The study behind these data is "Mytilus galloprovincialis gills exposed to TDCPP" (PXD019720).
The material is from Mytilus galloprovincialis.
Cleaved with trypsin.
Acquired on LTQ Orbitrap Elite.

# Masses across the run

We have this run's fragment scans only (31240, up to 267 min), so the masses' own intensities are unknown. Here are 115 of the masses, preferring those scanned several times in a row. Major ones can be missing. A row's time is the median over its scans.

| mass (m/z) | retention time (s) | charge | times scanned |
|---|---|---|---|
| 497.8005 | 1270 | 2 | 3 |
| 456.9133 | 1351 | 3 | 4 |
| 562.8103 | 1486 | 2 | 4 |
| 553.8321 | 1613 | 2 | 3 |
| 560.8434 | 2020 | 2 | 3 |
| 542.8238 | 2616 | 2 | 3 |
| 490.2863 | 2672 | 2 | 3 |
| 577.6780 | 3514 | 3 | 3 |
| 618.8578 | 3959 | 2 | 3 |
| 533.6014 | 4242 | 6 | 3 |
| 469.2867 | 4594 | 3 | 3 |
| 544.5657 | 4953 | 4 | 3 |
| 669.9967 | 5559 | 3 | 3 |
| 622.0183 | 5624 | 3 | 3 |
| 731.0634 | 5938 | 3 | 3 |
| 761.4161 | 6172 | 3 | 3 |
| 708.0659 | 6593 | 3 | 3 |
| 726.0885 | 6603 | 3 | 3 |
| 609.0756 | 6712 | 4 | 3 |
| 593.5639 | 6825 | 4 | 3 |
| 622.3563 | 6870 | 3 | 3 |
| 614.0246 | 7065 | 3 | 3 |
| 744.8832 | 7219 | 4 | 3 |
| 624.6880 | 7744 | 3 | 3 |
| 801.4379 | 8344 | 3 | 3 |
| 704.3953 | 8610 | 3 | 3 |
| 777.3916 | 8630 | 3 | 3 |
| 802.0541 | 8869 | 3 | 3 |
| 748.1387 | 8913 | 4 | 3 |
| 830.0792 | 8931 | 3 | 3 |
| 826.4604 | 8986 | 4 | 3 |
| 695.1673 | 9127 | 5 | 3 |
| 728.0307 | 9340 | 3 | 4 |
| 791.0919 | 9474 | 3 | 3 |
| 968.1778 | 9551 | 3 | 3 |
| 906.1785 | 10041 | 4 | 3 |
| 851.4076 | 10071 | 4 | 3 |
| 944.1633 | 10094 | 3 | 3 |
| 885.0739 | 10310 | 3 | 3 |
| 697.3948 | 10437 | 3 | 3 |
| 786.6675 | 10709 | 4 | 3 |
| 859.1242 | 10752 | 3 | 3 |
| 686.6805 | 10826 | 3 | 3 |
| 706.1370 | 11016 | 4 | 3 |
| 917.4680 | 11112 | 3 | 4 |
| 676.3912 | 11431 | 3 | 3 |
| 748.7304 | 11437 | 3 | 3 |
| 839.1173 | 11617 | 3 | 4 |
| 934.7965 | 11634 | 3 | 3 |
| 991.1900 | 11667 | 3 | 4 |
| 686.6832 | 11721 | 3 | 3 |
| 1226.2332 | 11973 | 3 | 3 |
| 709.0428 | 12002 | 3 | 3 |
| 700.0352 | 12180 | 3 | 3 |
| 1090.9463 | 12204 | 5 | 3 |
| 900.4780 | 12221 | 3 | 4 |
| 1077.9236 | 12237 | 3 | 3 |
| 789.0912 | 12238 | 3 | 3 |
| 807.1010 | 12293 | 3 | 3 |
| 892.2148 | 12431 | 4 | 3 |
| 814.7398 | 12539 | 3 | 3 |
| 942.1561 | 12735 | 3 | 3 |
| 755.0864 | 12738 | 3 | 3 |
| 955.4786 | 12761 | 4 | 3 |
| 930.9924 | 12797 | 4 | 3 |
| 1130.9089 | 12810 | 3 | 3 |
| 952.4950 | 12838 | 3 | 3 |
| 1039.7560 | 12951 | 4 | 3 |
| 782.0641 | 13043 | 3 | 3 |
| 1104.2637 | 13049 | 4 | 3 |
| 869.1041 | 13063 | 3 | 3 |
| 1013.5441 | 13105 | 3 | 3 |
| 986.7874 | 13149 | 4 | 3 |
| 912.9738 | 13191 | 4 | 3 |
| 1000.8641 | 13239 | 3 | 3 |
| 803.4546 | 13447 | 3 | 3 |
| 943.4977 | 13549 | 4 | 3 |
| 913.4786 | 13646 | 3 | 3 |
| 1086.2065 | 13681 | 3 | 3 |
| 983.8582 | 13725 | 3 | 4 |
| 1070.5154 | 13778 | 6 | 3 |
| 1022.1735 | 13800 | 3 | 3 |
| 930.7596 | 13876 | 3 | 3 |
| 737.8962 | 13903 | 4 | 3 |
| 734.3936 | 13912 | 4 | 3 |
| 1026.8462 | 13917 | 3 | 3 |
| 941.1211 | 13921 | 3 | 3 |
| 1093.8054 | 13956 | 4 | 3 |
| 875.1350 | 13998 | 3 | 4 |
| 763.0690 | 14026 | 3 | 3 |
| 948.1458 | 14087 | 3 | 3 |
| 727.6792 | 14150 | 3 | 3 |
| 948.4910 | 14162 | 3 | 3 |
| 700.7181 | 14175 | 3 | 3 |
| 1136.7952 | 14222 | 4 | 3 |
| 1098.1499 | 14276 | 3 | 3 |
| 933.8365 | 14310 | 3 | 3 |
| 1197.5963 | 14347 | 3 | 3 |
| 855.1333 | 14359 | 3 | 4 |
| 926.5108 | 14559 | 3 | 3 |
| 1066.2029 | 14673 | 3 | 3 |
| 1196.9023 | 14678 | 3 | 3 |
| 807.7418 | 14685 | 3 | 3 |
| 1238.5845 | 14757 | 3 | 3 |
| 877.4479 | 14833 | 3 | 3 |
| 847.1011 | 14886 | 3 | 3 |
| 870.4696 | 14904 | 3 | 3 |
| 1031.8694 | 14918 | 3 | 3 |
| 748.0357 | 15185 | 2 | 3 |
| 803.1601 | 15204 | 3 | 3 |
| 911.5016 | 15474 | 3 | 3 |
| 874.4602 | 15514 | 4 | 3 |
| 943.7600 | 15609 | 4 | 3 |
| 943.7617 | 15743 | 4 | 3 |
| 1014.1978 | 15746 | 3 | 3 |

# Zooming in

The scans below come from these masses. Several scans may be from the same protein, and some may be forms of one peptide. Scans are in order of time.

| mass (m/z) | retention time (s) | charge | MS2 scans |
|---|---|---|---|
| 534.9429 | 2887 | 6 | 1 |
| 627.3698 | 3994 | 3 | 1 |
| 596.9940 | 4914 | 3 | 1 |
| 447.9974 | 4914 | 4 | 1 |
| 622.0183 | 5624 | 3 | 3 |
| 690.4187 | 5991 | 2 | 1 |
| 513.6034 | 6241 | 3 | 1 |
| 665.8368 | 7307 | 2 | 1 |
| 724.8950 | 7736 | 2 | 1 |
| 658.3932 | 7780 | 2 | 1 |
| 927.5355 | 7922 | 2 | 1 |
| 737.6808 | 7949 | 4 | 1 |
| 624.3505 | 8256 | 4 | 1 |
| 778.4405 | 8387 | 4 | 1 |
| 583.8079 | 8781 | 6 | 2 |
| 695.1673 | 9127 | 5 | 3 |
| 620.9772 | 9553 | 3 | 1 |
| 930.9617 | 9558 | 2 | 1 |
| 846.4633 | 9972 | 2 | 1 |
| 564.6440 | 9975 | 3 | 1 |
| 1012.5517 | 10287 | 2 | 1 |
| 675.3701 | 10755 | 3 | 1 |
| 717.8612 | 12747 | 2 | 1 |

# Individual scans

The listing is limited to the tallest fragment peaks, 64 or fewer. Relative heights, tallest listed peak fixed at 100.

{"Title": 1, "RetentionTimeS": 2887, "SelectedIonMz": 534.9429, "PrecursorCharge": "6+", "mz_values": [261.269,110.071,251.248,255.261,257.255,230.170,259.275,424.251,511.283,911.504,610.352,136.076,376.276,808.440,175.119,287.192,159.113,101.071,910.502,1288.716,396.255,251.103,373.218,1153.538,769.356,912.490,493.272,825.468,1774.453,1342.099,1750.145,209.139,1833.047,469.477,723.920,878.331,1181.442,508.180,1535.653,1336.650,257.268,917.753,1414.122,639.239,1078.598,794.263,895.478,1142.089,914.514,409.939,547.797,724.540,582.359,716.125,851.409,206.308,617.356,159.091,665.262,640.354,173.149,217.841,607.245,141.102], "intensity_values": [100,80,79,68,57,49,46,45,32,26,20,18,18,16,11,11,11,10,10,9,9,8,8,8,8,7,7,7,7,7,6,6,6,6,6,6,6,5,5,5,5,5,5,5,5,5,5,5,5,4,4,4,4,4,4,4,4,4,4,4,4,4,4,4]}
Peaks accounted for:
mz,ion
175.119,y1 +R
373.218,y3 +PT
825.468,y7
287.192,b1 +[TMT6plex]-G
424.251,b2 +H
511.283,b3 +S
610.352,b4 +V
1153.538,b9
640.354,y5-NH3
808.440,y7-NH3
493.272,b3-H2O
396.255,a2
582.359,a4
101.071,immonium Q
110.071,immonium H
136.076,immonium Y
230.170,whole tag
Candidate: [TMT6plex]-GHSVQQN[Deamidated]GDHVDYPEEK[TMT6plex]PAQRPTR
Chance of being right: 75%
Lower-ranked matches: something unlisted, 25%
From: acetate--CoA ligase (MGAL_10B092224B, A0A8B6DFQ1), if the peptide is right

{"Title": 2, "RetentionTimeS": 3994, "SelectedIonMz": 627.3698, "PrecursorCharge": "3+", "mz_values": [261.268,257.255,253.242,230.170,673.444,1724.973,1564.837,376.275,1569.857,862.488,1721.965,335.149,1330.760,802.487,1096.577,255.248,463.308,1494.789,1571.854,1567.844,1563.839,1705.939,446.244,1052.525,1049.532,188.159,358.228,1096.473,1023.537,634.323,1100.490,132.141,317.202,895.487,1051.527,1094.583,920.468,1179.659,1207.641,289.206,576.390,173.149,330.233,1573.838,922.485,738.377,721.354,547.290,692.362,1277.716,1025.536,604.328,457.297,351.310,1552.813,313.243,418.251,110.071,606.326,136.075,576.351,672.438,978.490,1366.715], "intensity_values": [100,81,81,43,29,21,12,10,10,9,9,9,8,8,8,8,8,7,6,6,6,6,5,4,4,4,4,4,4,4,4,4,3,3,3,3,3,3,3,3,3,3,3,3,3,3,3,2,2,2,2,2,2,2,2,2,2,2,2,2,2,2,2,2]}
Peaks accounted for:
mz,ion
376.275,y1 +K[TMT6plex]
463.308,y2 +S
576.390,y3 +L
673.444,y4 +P
802.487,y5 +E
317.202,b1 +[TMT6plex]-S
446.244,b2 +E
547.290,b3 +T
634.323,b4 +S
721.354,b5 +S
604.328,b7++ +K[TMT6plex]E
289.206,a1
418.251,a2
606.326,a4
230.170,whole tag
Candidate: [TMT6plex]-SETSSK[TMT6plex]EPLSK[TMT6plex]
Chance of being right: 90%
Lower-ranked matches: -
From: Ubiquitin-like domain-containing protein (MGAL_10B082077, A0A8B6D7V7)

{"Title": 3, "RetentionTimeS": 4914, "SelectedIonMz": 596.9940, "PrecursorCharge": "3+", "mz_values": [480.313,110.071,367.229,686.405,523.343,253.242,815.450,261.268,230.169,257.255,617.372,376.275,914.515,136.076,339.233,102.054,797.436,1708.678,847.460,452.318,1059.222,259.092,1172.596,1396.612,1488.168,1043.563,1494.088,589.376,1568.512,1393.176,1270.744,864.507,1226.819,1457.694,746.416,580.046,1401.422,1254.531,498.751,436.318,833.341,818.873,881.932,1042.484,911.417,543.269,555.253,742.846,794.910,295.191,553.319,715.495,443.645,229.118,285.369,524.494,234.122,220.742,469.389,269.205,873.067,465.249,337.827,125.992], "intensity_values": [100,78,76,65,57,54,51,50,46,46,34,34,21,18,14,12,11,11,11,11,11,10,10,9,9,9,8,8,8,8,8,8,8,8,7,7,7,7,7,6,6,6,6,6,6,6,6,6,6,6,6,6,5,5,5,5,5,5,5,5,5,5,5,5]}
Peaks accounted for:
mz,ion
376.275,y1 +K[TMT6plex]
523.343,y2 +F
686.405,y3 +Y
815.450,y4 +E
914.515,y5 +V
1043.563,y6 +E
1172.596,y7 +E
367.229,b1 +[TMT6plex]-H
480.313,b2 +L
617.372,b3 +H
746.416,b4 +E
797.436,y4-H2O
339.233,a1
452.318,a2
589.376,a3
229.118,internal-EV
259.092,internal-EE
102.054,immonium E
110.071,immonium H
136.076,immonium Y
230.169,whole tag
Candidate: [TMT6plex]-HLHEEVEYFK[TMT6plex]
Chance of being right: 99%
Lower-ranked matches: -
From: Putative C1q domain containing protein MgC1q6 (MgC1q6, F0V443)

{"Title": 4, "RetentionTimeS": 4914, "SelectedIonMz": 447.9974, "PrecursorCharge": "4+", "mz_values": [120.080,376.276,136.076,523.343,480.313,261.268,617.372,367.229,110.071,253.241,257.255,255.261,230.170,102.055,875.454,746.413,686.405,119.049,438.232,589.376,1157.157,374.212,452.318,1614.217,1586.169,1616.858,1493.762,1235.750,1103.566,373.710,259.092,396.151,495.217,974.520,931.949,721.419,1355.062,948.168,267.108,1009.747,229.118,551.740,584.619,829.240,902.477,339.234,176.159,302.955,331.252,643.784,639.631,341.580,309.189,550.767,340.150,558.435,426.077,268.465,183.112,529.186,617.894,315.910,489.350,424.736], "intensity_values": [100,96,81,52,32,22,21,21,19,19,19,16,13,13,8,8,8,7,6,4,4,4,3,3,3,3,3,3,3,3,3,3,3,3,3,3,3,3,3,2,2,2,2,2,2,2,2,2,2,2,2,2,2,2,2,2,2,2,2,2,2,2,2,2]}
The same neutral mass as scan 3, in a different charge state and at about the same time. Shared peaks include scan 3's b1, b2, b3, b4, y1, y2 and y3.
Peaks accounted for:
mz,ion
376.276,y1 +K[TMT6plex]
523.343,y2 +F
686.405,y3 +Y
367.229,b1 +[TMT6plex]-H
480.313,b2 +L
617.372,b3 +H
309.189,b3++
746.413,b4 +E
373.710,b4++
875.454,b5 +E
438.232,b5++
974.520,b6 +V
1103.566,b7 +E
339.234,a1
452.318,a2
589.376,a3
229.118,internal-EV
259.092,internal-EE
267.108,internal-HE
396.151,internal-HEE
495.217,internal-HEEV
102.055,immonium E
110.071,immonium H
120.080,immonium F
136.076,immonium Y
230.170,whole tag
Candidate: [TMT6plex]-HLHEEVEYFK[TMT6plex]
Chance of being right: 99%
Lower-ranked matches: -
From: Putative C1q domain containing protein MgC1q6 (MgC1q6, F0V443)

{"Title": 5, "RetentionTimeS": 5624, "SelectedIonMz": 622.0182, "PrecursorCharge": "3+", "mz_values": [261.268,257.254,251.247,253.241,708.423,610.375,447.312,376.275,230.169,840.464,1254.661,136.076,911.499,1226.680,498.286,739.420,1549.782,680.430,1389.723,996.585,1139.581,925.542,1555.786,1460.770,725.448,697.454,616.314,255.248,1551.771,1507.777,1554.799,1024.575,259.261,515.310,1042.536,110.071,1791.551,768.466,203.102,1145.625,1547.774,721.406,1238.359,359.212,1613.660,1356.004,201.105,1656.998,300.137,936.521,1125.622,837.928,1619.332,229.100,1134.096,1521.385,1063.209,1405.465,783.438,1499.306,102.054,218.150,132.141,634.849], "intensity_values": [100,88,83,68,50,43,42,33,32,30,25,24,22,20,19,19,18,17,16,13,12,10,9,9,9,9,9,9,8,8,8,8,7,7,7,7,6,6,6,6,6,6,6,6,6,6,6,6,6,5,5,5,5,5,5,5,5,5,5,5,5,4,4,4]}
Peaks accounted for:
mz,ion
376.275,y1 +K[TMT6plex]
447.312,y2 +A
610.375,y3 +Y
739.420,y4 +E
840.464,y5 +T
911.499,y6 +A
1042.536,y7 +M
1139.581,y8 +P
359.212,b1 +[TMT6plex]-E
515.310,b2 +R
725.448,b4 +PL
1024.575,b7 +PMA
1125.622,b8 +T
1254.661,b9 +E
721.406,y4-H2O
498.286,b2-NH3
708.423,b4-NH3
936.521,b6-NH3
697.454,a4
996.585,a7
300.137,internal-PMA
102.054,immonium E
136.076,immonium Y
230.169,whole tag
Candidate: [TMT6plex]-ERPLPMATEYAK[TMT6plex]
Chance of being right: 99%
Lower-ranked matches: -
From: PARP-type domain-containing protein (MGAL_10B084903, A0A8B6FDX7)

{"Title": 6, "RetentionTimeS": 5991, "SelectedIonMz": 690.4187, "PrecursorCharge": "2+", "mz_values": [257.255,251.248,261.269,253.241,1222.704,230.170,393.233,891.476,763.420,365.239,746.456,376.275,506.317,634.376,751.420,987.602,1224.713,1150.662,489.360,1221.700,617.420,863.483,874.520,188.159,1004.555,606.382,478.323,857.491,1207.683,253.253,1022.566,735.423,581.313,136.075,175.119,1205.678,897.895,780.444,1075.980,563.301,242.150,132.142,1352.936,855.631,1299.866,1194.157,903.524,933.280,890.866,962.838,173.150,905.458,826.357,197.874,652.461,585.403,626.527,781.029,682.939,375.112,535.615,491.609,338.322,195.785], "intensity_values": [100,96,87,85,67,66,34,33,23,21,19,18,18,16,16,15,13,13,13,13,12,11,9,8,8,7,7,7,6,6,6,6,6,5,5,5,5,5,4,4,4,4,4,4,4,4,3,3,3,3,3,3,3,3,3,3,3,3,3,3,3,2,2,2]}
Peaks accounted for:
mz,ion
376.275,y1 +K[TMT6plex]
489.360,y2 +I
617.420,y3 +Q
746.456,y4 +E
874.520,y5 +Q
987.602,y6 +L
393.233,b1 +[TMT6plex]-Y
506.317,b2 +L
634.376,b3 +Q
763.420,b4 +E
891.476,b5 +Q
1004.555,b6 +I
857.491,y5-NH3
365.239,a1
478.323,a2
606.382,a3
735.423,a4
863.483,a5
136.075,immonium Y
230.170,whole tag
Candidate: [TMT6plex]-YLQEQIK[TMT6plex]
Chance of being right: 99%
Lower-ranked matches: -
From: Lupus La protein (MGAL_10B084019, A0A8B6G660)

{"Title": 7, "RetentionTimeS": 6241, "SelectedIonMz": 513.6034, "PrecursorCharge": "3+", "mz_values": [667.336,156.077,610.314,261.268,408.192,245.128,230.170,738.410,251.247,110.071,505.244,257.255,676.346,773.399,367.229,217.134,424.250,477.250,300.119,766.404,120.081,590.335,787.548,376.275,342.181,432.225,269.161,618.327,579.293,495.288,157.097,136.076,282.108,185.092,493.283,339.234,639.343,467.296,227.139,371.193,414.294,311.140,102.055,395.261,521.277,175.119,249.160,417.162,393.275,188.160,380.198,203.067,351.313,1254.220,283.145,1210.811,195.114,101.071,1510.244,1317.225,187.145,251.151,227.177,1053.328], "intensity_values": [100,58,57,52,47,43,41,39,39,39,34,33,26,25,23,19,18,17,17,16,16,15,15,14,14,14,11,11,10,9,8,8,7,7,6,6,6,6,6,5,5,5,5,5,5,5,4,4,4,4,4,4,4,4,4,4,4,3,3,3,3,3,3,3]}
Peaks accounted for:
mz,ion
156.077,y1 +H
269.161,y2 +I
432.225,y3 +Y
579.293,y4 +F
676.346,y5 +P
773.399,y6 +P
367.229,b1 +[TMT6plex]-H
424.250,b2 +G
495.288,b3 +A
610.314,b4 +D
667.336,b5 +G
766.404,b6 +V
251.151,y2-H2O
339.234,a1
467.296,a3
639.343,a5
738.410,a6
157.097,internal-GV
195.114,internal-PP
217.134,internal-PF-CO
245.128,internal-PF
283.145,internal-FY-CO
311.140,internal-FY
342.181,internal-PPF
408.192,internal-PFY
505.244,internal-PPFY
521.277,internal-PFYI
618.327,internal-PPFYI
110.071,immonium H
120.081,immonium F
136.076,immonium Y
230.170,whole tag
Candidate: [TMT6plex]-HGADGVPPFYIH
Chance of being right: 99%
Lower-ranked matches: -
From: Putative C1q domain containing protein MgC1q6 (MgC1q6, F0V443)

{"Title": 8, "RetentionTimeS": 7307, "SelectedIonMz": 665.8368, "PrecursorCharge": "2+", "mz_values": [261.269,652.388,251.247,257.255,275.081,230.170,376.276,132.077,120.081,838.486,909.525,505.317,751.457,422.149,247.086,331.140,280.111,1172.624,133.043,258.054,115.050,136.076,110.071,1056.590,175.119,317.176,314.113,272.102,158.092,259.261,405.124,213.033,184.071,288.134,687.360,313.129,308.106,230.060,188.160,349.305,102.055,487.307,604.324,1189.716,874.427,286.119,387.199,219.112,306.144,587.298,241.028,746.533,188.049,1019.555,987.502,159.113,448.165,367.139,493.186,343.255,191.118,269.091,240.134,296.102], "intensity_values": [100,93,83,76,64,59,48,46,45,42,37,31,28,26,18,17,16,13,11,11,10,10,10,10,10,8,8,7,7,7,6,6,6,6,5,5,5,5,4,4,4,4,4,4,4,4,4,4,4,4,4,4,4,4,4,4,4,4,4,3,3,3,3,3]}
Peaks accounted for:
mz,ion
376.276,y1 +K[TMT6plex]
505.317,y2 +E
652.388,y3 +F
751.457,y4 +V
838.486,y5 +S
909.525,y6 +A
1056.590,y7 +F
275.081,b2 +NC[Carbamidomethyl]
422.149,b3 +F
493.186,b4 +A
487.307,y2-H2O
258.054,b2-NH3
405.124,b3-NH3
247.086,a2
191.118,internal-FA-CO
219.112,internal-FA
280.111,internal-C[Carbamidomethyl]F-CO
288.134,internal-FAS-H2O
306.144,internal-FAS
308.106,internal-C[Carbamidomethyl]F
102.055,immonium E
120.081,immonium F
133.043,immonium C(cam)
230.170,whole tag
Candidate: NC[Carbamidomethyl]FASVFEK[TMT6plex]
Chance of being right: 99%
Lower-ranked matches: -
From: Arp2/3 complex 34 kDa subunit (MGAL_10B049048, A0A8B6CTE1)

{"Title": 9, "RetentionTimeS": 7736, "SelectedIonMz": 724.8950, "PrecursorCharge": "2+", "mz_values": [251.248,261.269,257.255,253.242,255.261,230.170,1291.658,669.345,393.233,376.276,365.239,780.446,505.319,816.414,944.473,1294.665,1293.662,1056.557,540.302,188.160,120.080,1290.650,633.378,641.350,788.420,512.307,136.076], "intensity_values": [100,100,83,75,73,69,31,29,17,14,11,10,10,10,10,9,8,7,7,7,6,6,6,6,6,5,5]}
Peaks accounted for:
mz,ion
376.276,y1 +K[TMT6plex]
505.319,y2 +E
633.378,y3 +Q
780.446,y4 +F
1056.557,y6 +FE
393.233,b1 +[TMT6plex]-Y
540.302,b2 +F
669.345,b3 +E
816.414,b4 +F
944.473,b5 +Q
365.239,a1
512.307,a2
641.350,a3
788.420,a4
120.080,immonium F
136.076,immonium Y
230.170,whole tag
Candidate: [TMT6plex]-YFEFQEK[TMT6plex]
Chance of being right: 99%
Lower-ranked matches: -
From: Arp2/3 complex 34 kDa subunit (MGAL_10B049048, A0A8B6CTE1)

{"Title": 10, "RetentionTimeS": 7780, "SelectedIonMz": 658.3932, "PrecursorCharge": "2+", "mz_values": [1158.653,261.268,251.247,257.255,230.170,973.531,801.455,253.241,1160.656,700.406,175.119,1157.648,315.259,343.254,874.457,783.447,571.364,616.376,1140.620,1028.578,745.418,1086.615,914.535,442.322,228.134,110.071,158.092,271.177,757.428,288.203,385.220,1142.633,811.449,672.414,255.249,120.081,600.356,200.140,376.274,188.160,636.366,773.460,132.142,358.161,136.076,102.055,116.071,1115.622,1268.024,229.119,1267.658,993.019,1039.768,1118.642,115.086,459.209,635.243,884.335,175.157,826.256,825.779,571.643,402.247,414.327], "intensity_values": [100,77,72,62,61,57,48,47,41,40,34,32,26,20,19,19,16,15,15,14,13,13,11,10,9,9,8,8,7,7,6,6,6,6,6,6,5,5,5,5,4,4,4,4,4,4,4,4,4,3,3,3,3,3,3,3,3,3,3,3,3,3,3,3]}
Peaks accounted for:
mz,ion
175.119,y1 +R
288.203,y2 +L
402.247,y3 +N
616.376,y5 +TL
745.418,y6 +E
874.457,y7 +E
973.531,y8 +V
343.254,b1 +[TMT6plex]-I
442.322,b2 +V
571.364,b3 +E
700.406,b4 +E
801.455,b5 +T
914.535,b6 +L
1028.578,b7 +N
158.092,y1-NH3
271.177,y2-NH3
385.220,y3-NH3
783.447,b5-H2O
315.259,a1
414.327,a2
672.414,a4
773.460,a5
358.161,internal-VEE
459.209,internal-VEET
102.055,immonium E
230.170,whole tag
Candidate: [TMT6plex]-IVEETLNLR
Chance of being right: 99%
Lower-ranked matches: -
From: Arp2/3 complex 34 kDa subunit (MGAL_10B049048, A0A8B6CTE1)

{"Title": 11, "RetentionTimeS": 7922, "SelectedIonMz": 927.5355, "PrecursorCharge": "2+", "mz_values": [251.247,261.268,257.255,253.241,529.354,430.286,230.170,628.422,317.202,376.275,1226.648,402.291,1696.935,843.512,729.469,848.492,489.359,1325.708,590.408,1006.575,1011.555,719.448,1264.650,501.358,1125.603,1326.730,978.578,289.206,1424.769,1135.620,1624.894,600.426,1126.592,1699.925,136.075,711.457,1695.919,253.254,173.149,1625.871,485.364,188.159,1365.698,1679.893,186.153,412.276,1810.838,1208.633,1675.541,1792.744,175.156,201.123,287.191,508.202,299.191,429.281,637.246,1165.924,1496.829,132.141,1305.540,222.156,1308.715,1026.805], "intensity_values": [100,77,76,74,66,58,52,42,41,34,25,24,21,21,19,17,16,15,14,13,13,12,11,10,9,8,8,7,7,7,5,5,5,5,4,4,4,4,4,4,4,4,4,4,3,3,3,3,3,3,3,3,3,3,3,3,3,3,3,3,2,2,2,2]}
Peaks accounted for:
mz,ion
376.275,y1 +K[TMT6plex]
489.359,y2 +I
590.408,y3 +T
719.448,y4 +E
848.492,y5 +E
1011.555,y6 +Y
1125.603,y7 +N
1226.648,y8 +T
1325.708,y9 +V
1424.769,y10 +V
317.202,b1 +[TMT6plex]-S
430.286,b2 +I
529.354,b3 +V
628.422,b4 +V
729.469,b5 +T
843.512,b6 +N
1006.575,b7 +Y
1135.620,b8 +E
1264.650,b9 +E
1365.698,b10 +T
1208.633,y8-H2O
412.276,b2-H2O
711.457,b5-H2O
289.206,a1
402.291,a2
501.358,a3
600.426,a4
978.578,a7
201.123,internal-VT
508.202,internal-TNYE
136.075,immonium Y
230.170,whole tag
Candidate: [TMT6plex]-SIVVTNYEETIK[TMT6plex]
Chance of being right: 99%
Lower-ranked matches: -
From: 4-hydroxyphenylpyruvate dioxygenase (MGAL_10B086676, A0A8B6BF89)

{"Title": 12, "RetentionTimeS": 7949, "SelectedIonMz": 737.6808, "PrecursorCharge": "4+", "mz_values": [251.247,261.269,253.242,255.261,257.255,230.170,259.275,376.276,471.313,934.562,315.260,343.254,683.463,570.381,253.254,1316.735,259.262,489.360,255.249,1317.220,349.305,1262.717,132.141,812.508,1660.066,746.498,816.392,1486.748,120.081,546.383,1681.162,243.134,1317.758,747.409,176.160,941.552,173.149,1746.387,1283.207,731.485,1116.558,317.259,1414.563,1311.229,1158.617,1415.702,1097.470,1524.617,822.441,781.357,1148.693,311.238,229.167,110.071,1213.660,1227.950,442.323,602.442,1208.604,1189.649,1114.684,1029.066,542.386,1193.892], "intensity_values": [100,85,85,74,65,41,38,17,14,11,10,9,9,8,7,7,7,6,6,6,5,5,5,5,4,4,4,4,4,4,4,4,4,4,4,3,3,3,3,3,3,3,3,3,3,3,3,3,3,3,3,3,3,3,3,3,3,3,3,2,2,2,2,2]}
Peaks accounted for:
mz,ion
376.276,y1 +K[TMT6plex]
489.360,y2 +I
602.442,y3 +L
731.485,y4 +E
343.254,b1 +[TMT6plex]-L
471.313,b2 +Q
570.381,b3 +V
683.463,b4 +I
812.508,b5 +E
941.552,b6 +E
822.441,b10++
315.260,a1
542.386,a3
230.170,whole tag
Candidate: [TMT6plex]-LQVIEEK[TMT6plex]DDDK[TMT6plex]SEELIK[TMT6plex]
Chance of being right: 90%
Lower-ranked matches: -
From: Centriole, cilia and spindle-associated protein (MGAL_10B053608, A0A8B6BTX2)

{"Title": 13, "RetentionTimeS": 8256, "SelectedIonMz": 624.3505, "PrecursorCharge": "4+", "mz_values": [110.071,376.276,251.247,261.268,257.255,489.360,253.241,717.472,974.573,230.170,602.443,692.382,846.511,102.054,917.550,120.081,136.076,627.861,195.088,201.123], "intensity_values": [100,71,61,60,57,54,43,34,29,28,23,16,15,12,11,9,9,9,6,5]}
Peaks accounted for:
mz,ion
376.276,y1 +K[TMT6plex]
489.360,y2 +I
602.443,y3 +L
717.472,y4 +D
846.511,y5 +E
917.550,y6 +A
974.573,y7 +G
627.861,b6++
692.382,b7++ +E
195.088,internal-HG
102.054,immonium E
110.071,immonium H
120.081,immonium F
136.076,immonium Y
230.170,whole tag
Candidate: [TMT6plex]-FYK[TMT6plex]DLEEHGAEDLIK[TMT6plex]
Chance of being right: 99%
Lower-ranked matches: -
From: Arp2/3 complex 34 kDa subunit (MGAL_10B049048, A0A8B6CTE1)

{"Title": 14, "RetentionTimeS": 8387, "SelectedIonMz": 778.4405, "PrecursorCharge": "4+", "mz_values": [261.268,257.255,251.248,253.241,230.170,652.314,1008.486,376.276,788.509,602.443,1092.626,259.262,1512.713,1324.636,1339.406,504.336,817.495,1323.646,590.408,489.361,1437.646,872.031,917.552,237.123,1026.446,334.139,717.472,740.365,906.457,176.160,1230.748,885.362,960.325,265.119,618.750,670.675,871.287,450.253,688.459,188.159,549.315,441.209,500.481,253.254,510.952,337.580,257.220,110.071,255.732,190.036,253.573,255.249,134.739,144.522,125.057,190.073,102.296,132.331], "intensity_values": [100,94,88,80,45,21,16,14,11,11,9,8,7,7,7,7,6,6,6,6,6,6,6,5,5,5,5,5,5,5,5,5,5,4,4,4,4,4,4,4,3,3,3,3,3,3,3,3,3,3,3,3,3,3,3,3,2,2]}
Peaks accounted for:
mz,ion
376.276,y1 +K[TMT6plex]
489.361,y2 +L
602.443,y3 +L
717.472,y4 +D
788.509,y5 +A
917.552,y6 +E
450.253,b2 +[TMT6plex]-GY
652.314,b4 +SD
1008.486,b7 +LQD
230.170,whole tag
Candidate: [TMT6plex]-GYSDLQDK[TMT6plex]DQDK[TMT6plex]LEADLLK[TMT6plex]
Chance of being right: 90%
Lower-ranked matches: -
From: PARP-type domain-containing protein (MGAL_10B084903, A0A8B6FDX7)

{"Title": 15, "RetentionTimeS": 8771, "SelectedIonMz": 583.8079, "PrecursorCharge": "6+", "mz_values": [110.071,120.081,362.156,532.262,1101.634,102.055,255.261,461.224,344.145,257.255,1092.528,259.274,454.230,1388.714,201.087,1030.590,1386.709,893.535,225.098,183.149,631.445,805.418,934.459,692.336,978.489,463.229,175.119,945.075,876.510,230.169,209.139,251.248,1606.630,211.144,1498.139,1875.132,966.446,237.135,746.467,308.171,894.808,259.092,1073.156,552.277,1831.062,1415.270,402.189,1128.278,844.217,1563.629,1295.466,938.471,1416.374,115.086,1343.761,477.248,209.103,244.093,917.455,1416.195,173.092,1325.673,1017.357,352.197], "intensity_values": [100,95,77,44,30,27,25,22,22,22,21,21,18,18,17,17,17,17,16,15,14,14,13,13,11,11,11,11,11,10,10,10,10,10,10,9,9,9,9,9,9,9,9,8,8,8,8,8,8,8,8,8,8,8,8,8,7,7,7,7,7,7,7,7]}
Peaks accounted for:
mz,ion
175.119,y1 +R
631.445,y3 +K[TMT6plex]V
746.467,y4 +D
893.535,y5 +F
1030.590,y6 +H
1101.634,y7 +A
1343.761,y9 +EI
225.098,b2 +SH
362.156,b3 +H
461.224,b4 +V
532.262,b5 +A
966.446,b9
876.510,y5-NH3
344.145,b3-H2O
173.092,internal-AE-CO
183.149,internal-PI-CO
201.087,internal-AE
209.103,internal-AH
209.139,internal-HV-CO
211.144,internal-PI
237.135,internal-HV
244.093,internal-EN
259.092,internal-EE
308.171,internal-HVA
352.197,internal-LTH
454.230,internal-PIEN
477.248,internal-HPIE
102.055,immonium E
110.071,immonium H
120.081,immonium F
230.169,whole tag
Candidate: SHHVAFSAELTHPIENIAAEEIAHFDK[TMT6plex]VR
Chance of being right: 90%
Lower-ranked matches: -
From: Putative C1q domain containing protein MgC1q6 (MgC1q6, F0V443)

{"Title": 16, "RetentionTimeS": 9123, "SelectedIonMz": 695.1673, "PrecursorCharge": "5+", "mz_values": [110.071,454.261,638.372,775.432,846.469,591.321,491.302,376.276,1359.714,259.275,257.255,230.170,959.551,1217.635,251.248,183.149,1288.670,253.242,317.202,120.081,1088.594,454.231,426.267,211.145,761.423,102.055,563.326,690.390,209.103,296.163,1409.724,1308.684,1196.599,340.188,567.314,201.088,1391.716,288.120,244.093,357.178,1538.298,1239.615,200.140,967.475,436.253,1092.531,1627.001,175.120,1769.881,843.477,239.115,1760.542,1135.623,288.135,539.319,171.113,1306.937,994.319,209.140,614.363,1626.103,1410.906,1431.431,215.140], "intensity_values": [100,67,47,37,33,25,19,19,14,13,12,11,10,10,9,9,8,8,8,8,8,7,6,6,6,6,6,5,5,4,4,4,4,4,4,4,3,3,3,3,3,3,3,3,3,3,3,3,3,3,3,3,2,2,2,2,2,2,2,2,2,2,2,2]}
Peaks accounted for:
mz,ion
376.276,y1 +K[TMT6plex]
491.302,y2 +D
638.372,y3 +F
775.432,y4 +H
846.469,y5 +A
959.551,y6 +I
1088.594,y7 +E
1217.635,y8 +E
1288.670,y9 +A
1359.714,y10 +A
1391.716,y23++
317.202,b1 +[TMT6plex]-S
454.261,b2 +H
591.321,b3 +H
296.163,b3++
690.390,b4 +V
761.423,b5 +A
1308.684,b10
436.253,b2-H2O
426.267,a2
563.326,a3
171.113,internal-VA
183.149,internal-PI-CO
201.088,internal-AE
209.103,internal-AH
211.145,internal-PI
215.140,internal-LT
239.115,internal-TH
244.093,internal-EN
288.120,internal-SAE
340.188,internal-PIE
357.178,internal-IEN
454.231,internal-PIEN
567.314,internal-PIENI
102.055,immonium E
110.071,immonium H
120.081,immonium F
230.170,whole tag
Candidate: [TMT6plex]-SHHVAFSAELTHPIENIAAEEIAHFDK[TMT6plex]
Chance of being right: 99%
Lower-ranked matches: -
From: Putative C1q domain containing protein MgC1q6 (MgC1q6, F0V443)

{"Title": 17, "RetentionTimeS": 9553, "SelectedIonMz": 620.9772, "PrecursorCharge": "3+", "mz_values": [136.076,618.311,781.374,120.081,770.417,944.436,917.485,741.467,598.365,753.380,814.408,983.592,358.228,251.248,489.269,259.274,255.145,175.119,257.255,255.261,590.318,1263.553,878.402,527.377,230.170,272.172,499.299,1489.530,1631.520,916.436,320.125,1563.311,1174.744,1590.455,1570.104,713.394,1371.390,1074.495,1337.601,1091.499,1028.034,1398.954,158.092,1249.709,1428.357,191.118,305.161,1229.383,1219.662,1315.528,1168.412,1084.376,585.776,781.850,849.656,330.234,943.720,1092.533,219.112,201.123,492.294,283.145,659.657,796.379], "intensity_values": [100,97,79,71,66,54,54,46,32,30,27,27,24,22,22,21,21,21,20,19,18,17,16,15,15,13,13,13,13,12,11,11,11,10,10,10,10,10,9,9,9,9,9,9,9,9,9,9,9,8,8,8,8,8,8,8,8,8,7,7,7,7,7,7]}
Peaks accounted for:
mz,ion
175.119,y1 +R
272.172,y2 +P
499.299,y4 +NL
598.365,y5 +V
713.394,y6 +D
770.417,y7 +G
917.485,y8 +F
358.228,b1 +[TMT6plex]-Q
489.269,b2 +M
618.311,b3 +E
781.374,b4 +Y
944.436,b5 +Y
1091.499,b6 +F
1263.553,b8 +GD
158.092,y1-NH3
255.145,y2-NH3
330.234,a1
590.318,a3
753.380,a4
320.125,internal-FGD
120.081,immonium F
136.076,immonium Y
230.170,whole tag
Candidate: [TMT6plex]-QMEYYFGDVNLPR
Chance of being right: 99%
Lower-ranked matches: -
From: Lupus La protein (MGAL_10B084019, A0A8B6G660)

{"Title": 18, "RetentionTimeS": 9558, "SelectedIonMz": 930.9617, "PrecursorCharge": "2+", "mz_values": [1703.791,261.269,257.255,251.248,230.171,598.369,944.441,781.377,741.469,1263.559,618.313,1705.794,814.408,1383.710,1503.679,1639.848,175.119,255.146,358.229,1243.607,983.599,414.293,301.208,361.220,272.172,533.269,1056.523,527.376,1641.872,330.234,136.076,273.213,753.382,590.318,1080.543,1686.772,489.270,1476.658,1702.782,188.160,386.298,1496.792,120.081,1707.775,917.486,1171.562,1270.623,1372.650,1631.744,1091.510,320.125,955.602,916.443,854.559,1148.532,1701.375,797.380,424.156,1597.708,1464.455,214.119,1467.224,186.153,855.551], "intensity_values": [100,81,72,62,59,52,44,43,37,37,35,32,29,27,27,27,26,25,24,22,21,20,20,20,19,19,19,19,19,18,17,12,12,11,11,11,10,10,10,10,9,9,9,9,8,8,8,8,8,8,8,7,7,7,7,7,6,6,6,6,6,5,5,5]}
The same neutral mass as scan 17, at another charge and at about the same time. Shared peaks include scan 17's b4, b5, b6, b8, y1, y2, y5 and y8.
Peaks accounted for:
mz,ion
175.119,y1 +R
272.172,y2 +P
598.369,y5 +VNL
917.486,y8 +FGD
1080.543,y9 +Y
1243.607,y10 +Y
1372.650,y11 +E
358.229,b1 +[TMT6plex]-Q
489.270,b2 +M
618.313,b3 +E
781.377,b4 +Y
944.441,b5 +Y
1091.510,b6 +F
1148.532,b7 +G
1263.559,b8 +D
1476.658,b10 +VN
255.146,y2-NH3
330.234,a1
590.318,a3
753.382,a4
916.443,a5
320.125,internal-FGD
424.156,internal-MEY
120.081,immonium F
136.076,immonium Y
230.171,whole tag
Candidate: [TMT6plex]-QMEYYFGDVNLPR
Chance of being right: 99%
Lower-ranked matches: -
From: Lupus La protein (MGAL_10B084019, A0A8B6G660)

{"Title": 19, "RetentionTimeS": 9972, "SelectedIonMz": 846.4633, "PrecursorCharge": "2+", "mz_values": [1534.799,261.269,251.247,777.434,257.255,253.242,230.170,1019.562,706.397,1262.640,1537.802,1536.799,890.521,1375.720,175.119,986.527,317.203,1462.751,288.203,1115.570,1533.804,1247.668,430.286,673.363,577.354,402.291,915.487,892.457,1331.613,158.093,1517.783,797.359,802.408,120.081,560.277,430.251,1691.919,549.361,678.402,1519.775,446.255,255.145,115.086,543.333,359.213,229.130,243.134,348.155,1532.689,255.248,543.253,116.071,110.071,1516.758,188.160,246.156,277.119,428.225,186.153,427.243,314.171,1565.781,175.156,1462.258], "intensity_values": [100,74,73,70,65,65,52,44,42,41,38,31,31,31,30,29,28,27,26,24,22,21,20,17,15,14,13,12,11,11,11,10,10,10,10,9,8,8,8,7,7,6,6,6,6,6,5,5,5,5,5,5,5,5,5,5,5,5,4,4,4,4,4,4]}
Peaks accounted for:
mz,ion
175.119,y1 +R
246.156,y2 +A
560.277,y5 +DQA
673.363,y6 +I
802.408,y7 +E
915.487,y8 +I
986.527,y9 +A
1115.570,y10 +E
1262.640,y11 +F
317.203,b1 +[TMT6plex]-S
430.286,b2 +L
577.354,b3 +F
706.397,b4 +E
777.434,b5 +A
890.521,b6 +I
1019.562,b7 +E
1247.668,b9 +ID
1375.720,b10 +Q
158.093,y1-NH3
229.130,y2-NH3
427.243,y4-H2O
428.225,y4-NH3
543.253,y5-NH3
402.291,a2
549.361,a3
678.402,a4
1691.919,parent
243.134,internal-IE
277.119,internal-FE
314.171,internal-EAI
348.155,internal-FEA
120.081,immonium F
230.170,whole tag
Candidate: [TMT6plex]-SLFEAIEIDQAAR
Chance of being right: 99%
Lower-ranked matches: -
From: 4-hydroxyphenylpyruvate dioxygenase (MGAL_10B086676, A0A8B6BF89)

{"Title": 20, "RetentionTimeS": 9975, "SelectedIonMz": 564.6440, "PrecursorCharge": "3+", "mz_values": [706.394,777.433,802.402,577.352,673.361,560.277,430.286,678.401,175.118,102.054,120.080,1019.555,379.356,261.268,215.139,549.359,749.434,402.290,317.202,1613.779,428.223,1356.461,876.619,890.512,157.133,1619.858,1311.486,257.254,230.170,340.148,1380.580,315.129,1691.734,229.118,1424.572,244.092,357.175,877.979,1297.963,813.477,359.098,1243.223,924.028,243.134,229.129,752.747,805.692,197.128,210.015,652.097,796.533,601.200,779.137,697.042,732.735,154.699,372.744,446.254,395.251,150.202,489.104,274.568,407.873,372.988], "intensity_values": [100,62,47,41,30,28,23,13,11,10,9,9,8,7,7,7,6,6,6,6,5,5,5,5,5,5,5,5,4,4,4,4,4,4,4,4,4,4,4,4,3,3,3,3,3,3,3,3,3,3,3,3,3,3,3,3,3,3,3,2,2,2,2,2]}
Same neutral mass as scan 19, at another charge and at about the same time. Shared peaks include scan 19's b4, b5, b6, b7, y1, y5, y6 and y7.
Peaks accounted for:
mz,ion
175.118,y1 +R
560.277,y5
673.361,y6 +I
802.402,y7 +E
317.202,b1 +[TMT6plex]-S
430.286,b2 +L
577.352,b3 +F
706.394,b4 +E
777.433,b5 +A
890.512,b6 +I
1019.555,b7 +E
229.129,y2-NH3
428.223,y4-NH3
402.290,a2
549.359,a3
678.401,a4
749.434,a5
215.139,internal-IE-CO
229.118,internal-ID
243.134,internal-IE
244.092,internal-DQ
315.129,internal-DQA
357.175,internal-IDQ
102.054,immonium E
120.080,immonium F
230.170,whole tag
Candidate: [TMT6plex]-SLFEAIEIDQAAR
Chance of being right: 99%
Lower-ranked matches: -
From: 4-hydroxyphenylpyruvate dioxygenase (MGAL_10B086676, A0A8B6BF89)

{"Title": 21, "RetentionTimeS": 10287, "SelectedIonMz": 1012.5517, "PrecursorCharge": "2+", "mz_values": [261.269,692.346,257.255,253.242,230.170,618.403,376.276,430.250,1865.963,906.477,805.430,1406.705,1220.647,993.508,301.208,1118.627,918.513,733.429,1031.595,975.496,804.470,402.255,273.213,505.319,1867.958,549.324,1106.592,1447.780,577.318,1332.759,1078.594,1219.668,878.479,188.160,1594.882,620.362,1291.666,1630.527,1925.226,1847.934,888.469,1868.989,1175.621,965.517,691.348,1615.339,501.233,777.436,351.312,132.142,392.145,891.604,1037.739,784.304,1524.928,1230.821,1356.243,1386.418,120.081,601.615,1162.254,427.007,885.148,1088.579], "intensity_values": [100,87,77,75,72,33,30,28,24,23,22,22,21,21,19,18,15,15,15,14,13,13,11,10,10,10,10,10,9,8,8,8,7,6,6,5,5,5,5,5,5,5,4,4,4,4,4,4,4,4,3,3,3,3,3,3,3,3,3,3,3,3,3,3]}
Peaks accounted for:
mz,ion
376.276,y1 +K[TMT6plex]
505.319,y2 +E
618.403,y3 +L
733.429,y4 +D
804.470,y5 +A
918.513,y6 +N
1031.595,y7 +L
1118.627,y8 +S
1219.668,y9 +T
1332.759,y10 +L
1447.780,y11 +D
301.208,b1 +[TMT6plex]-A
430.250,b2 +E
577.318,b3 +F
692.346,b4 +D
805.430,b5 +L
906.477,b6 +T
993.508,b7 +S
1106.592,b8 +L
1220.647,b9 +N
1291.666,b10 +A
1406.705,b11 +D
888.469,b6-H2O
975.496,b7-H2O
1088.579,b8-H2O
273.213,a1
402.255,a2
549.324,a3
777.436,a5
878.479,a6
965.517,a7
1078.594,a8
392.145,internal-EFD
120.081,immonium F
230.170,whole tag
Candidate: [TMT6plex]-AEFDLTSLNADLEK[TMT6plex]
Chance of being right: 99%
Lower-ranked matches: -
From: Putative C1q domain containing protein MgC1q6 (MgC1q6, F0V443)

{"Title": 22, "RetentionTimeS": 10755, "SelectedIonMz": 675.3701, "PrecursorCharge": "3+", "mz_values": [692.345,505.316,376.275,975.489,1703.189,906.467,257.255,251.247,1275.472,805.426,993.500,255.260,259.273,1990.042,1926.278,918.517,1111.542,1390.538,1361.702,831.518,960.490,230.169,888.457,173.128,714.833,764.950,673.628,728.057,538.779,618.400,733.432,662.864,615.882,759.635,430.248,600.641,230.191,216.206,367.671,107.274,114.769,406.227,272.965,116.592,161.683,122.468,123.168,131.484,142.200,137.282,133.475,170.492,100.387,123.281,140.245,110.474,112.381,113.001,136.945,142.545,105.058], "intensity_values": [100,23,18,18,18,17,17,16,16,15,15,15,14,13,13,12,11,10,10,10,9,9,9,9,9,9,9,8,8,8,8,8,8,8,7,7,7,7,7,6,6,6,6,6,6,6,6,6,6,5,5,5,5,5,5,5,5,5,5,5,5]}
The same neutral mass as scan 21, at another charge, but 8 min later. The peaks in common include that scan's b5, b6, b7, y1, y2, y3, y4 and y6.
Peaks accounted for:
mz,ion
376.275,y1 +K[TMT6plex]
505.316,y2 +E
618.400,y3 +L
733.432,y4 +D
918.517,y6 +NA
430.248,b2 +[TMT6plex]-AE
692.345,b4 +FD
805.426,b5 +L
906.467,b6 +T
993.500,b7 +S
888.457,b6-H2O
975.489,b7-H2O
230.169,whole tag
Candidate: [TMT6plex]-AEFDLTSLNADLEK[TMT6plex]
Chance of being right: 99%
Lower-ranked matches: -
From: Putative C1q domain containing protein MgC1q6 (MgC1q6, F0V443)

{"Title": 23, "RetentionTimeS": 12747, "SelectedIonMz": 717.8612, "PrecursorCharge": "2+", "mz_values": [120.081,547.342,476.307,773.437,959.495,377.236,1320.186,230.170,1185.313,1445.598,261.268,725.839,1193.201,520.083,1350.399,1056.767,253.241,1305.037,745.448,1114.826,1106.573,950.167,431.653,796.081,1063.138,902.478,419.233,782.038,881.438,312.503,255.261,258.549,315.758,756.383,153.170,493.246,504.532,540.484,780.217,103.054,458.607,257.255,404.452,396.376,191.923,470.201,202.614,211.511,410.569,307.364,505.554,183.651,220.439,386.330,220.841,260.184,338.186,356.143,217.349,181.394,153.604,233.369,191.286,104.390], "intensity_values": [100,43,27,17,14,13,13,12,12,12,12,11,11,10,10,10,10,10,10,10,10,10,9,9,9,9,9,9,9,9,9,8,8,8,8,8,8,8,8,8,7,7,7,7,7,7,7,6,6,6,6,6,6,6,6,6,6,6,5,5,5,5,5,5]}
Peaks accounted for:
mz,ion
377.236,b1 +[TMT6plex]-F
476.307,b2 +V
547.342,b3 +A
773.437,b5 +PE
902.478,b6 +E
959.495,b7 +G
1106.573,b8 +F
356.143,internal-PEE
120.081,immonium F
230.170,whole tag
Candidate: [TMT6plex]-FVAPEEGFFY
Chance of being right: 99%
Lower-ranked matches: -
From: Putative C1q domain containing protein MgC1q6 (MgC1q6, F0V443)

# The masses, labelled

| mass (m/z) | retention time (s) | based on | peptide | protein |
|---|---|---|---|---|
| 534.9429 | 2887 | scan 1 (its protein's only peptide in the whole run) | [TMT6plex]-GHSVQQN[Deamidated]GDHVDYPEEK[TMT6plex]PAQRPTR (uncertain) | acetate--CoA ligase (A0A8B6DFQ1), if the peptide is right (rests on one peptide) |
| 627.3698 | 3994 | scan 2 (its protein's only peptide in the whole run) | [TMT6plex]-SETSSK[TMT6plex]EPLSK[TMT6plex] | Ubiquitin-like domain-containing protein (A0A8B6D7V7) (rests on one peptide) |
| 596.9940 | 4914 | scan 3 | [TMT6plex]-HLHEEVEYFK[TMT6plex] | MgC1q6 |
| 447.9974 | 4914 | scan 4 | [TMT6plex]-HLHEEVEYFK[TMT6plex] | MgC1q6 |
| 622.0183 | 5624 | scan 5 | [TMT6plex]-ERPLPMATEYAK[TMT6plex] | PARP-type domain-containing protein (A0A8B6FDX7) |
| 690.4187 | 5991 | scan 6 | [TMT6plex]-YLQEQIK[TMT6plex] | Lupus La protein (A0A8B6G660) |
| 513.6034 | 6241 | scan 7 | [TMT6plex]-HGADGVPPFYIH | MgC1q6 |
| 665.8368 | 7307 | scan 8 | NC[Carbamidomethyl]FASVFEK[TMT6plex] | Arp2/3 complex 34 kDa subunit (A0A8B6CTE1) |
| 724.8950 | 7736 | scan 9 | [TMT6plex]-YFEFQEK[TMT6plex] | Arp2/3 complex 34 kDa subunit (A0A8B6CTE1) |
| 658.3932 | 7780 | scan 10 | [TMT6plex]-IVEETLNLR | Arp2/3 complex 34 kDa subunit (A0A8B6CTE1) |
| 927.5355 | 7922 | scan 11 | [TMT6plex]-SIVVTNYEETIK[TMT6plex] | 4-hydroxyphenylpyruvate dioxygenase (A0A8B6BF89) |
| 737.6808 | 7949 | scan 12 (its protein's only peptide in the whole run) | [TMT6plex]-LQVIEEK[TMT6plex]DDDK[TMT6plex]SEELIK[TMT6plex] | Centriole, cilia and spindle-associated protein (A0A8B6BTX2) (rests on one peptide) |
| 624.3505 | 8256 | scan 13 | [TMT6plex]-FYK[TMT6plex]DLEEHGAEDLIK[TMT6plex] | Arp2/3 complex 34 kDa subunit (A0A8B6CTE1) |
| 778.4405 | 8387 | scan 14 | [TMT6plex]-GYSDLQDK[TMT6plex]DQDK[TMT6plex]LEADLLK[TMT6plex] | PARP-type domain-containing protein (A0A8B6FDX7) |
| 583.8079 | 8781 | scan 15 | SHHVAFSAELTHPIENIAAEEIAHFDK[TMT6plex]VR | MgC1q6 |
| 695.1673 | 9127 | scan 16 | [TMT6plex]-SHHVAFSAELTHPIENIAAEEIAHFDK[TMT6plex] | MgC1q6 |
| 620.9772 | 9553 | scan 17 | [TMT6plex]-QMEYYFGDVNLPR | Lupus La protein (A0A8B6G660) |
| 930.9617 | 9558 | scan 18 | [TMT6plex]-QMEYYFGDVNLPR | Lupus La protein (A0A8B6G660) |
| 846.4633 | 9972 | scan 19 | [TMT6plex]-SLFEAIEIDQAAR | 4-hydroxyphenylpyruvate dioxygenase (A0A8B6BF89) |
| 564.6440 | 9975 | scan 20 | [TMT6plex]-SLFEAIEIDQAAR | 4-hydroxyphenylpyruvate dioxygenase (A0A8B6BF89) |
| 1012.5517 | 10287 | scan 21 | [TMT6plex]-AEFDLTSLNADLEK[TMT6plex] | MgC1q6 |
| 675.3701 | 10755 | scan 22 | [TMT6plex]-AEFDLTSLNADLEK[TMT6plex] | MgC1q6 |
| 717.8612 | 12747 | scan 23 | [TMT6plex]-FVAPEEGFFY | MgC1q6 |

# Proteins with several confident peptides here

- Scans 3, 4, 7, 15, 16, 21, 22 and 23: 6 peptides of Putative C1q domain containing protein MgC1q6 (MgC1q6, F0V443). These scans cover residues 44-57, 90-128, 142-151 and 209-220 of its 231 residues.
- Scans 5 and 14: 2 peptides of PARP-type domain-containing protein (MGAL_10B084903, A0A8B6FDX7). These scans cover residues 125-136 and 197-215 of its 241 residues.
- Scans 6, 17 and 18: 2 peptides of Lupus La protein (MGAL_10B084019, A0A8B6G660). These scans cover residues 60-72 and 75-81 of its 416 residues.
- Scans 8, 9, 10 and 13: 4 peptides of Arp2/3 complex 34 kDa subunit (MGAL_10B049048, A0A8B6CTE1). These scans cover residues 10-18, 63-77 and 119-134 of its 299 residues.
- Scans 11, 19 and 20: 2 peptides of 4-hydroxyphenylpyruvate dioxygenase (MGAL_10B086676, A0A8B6BF89). These scans cover residues 142-153 and 282-294 of its 297 residues.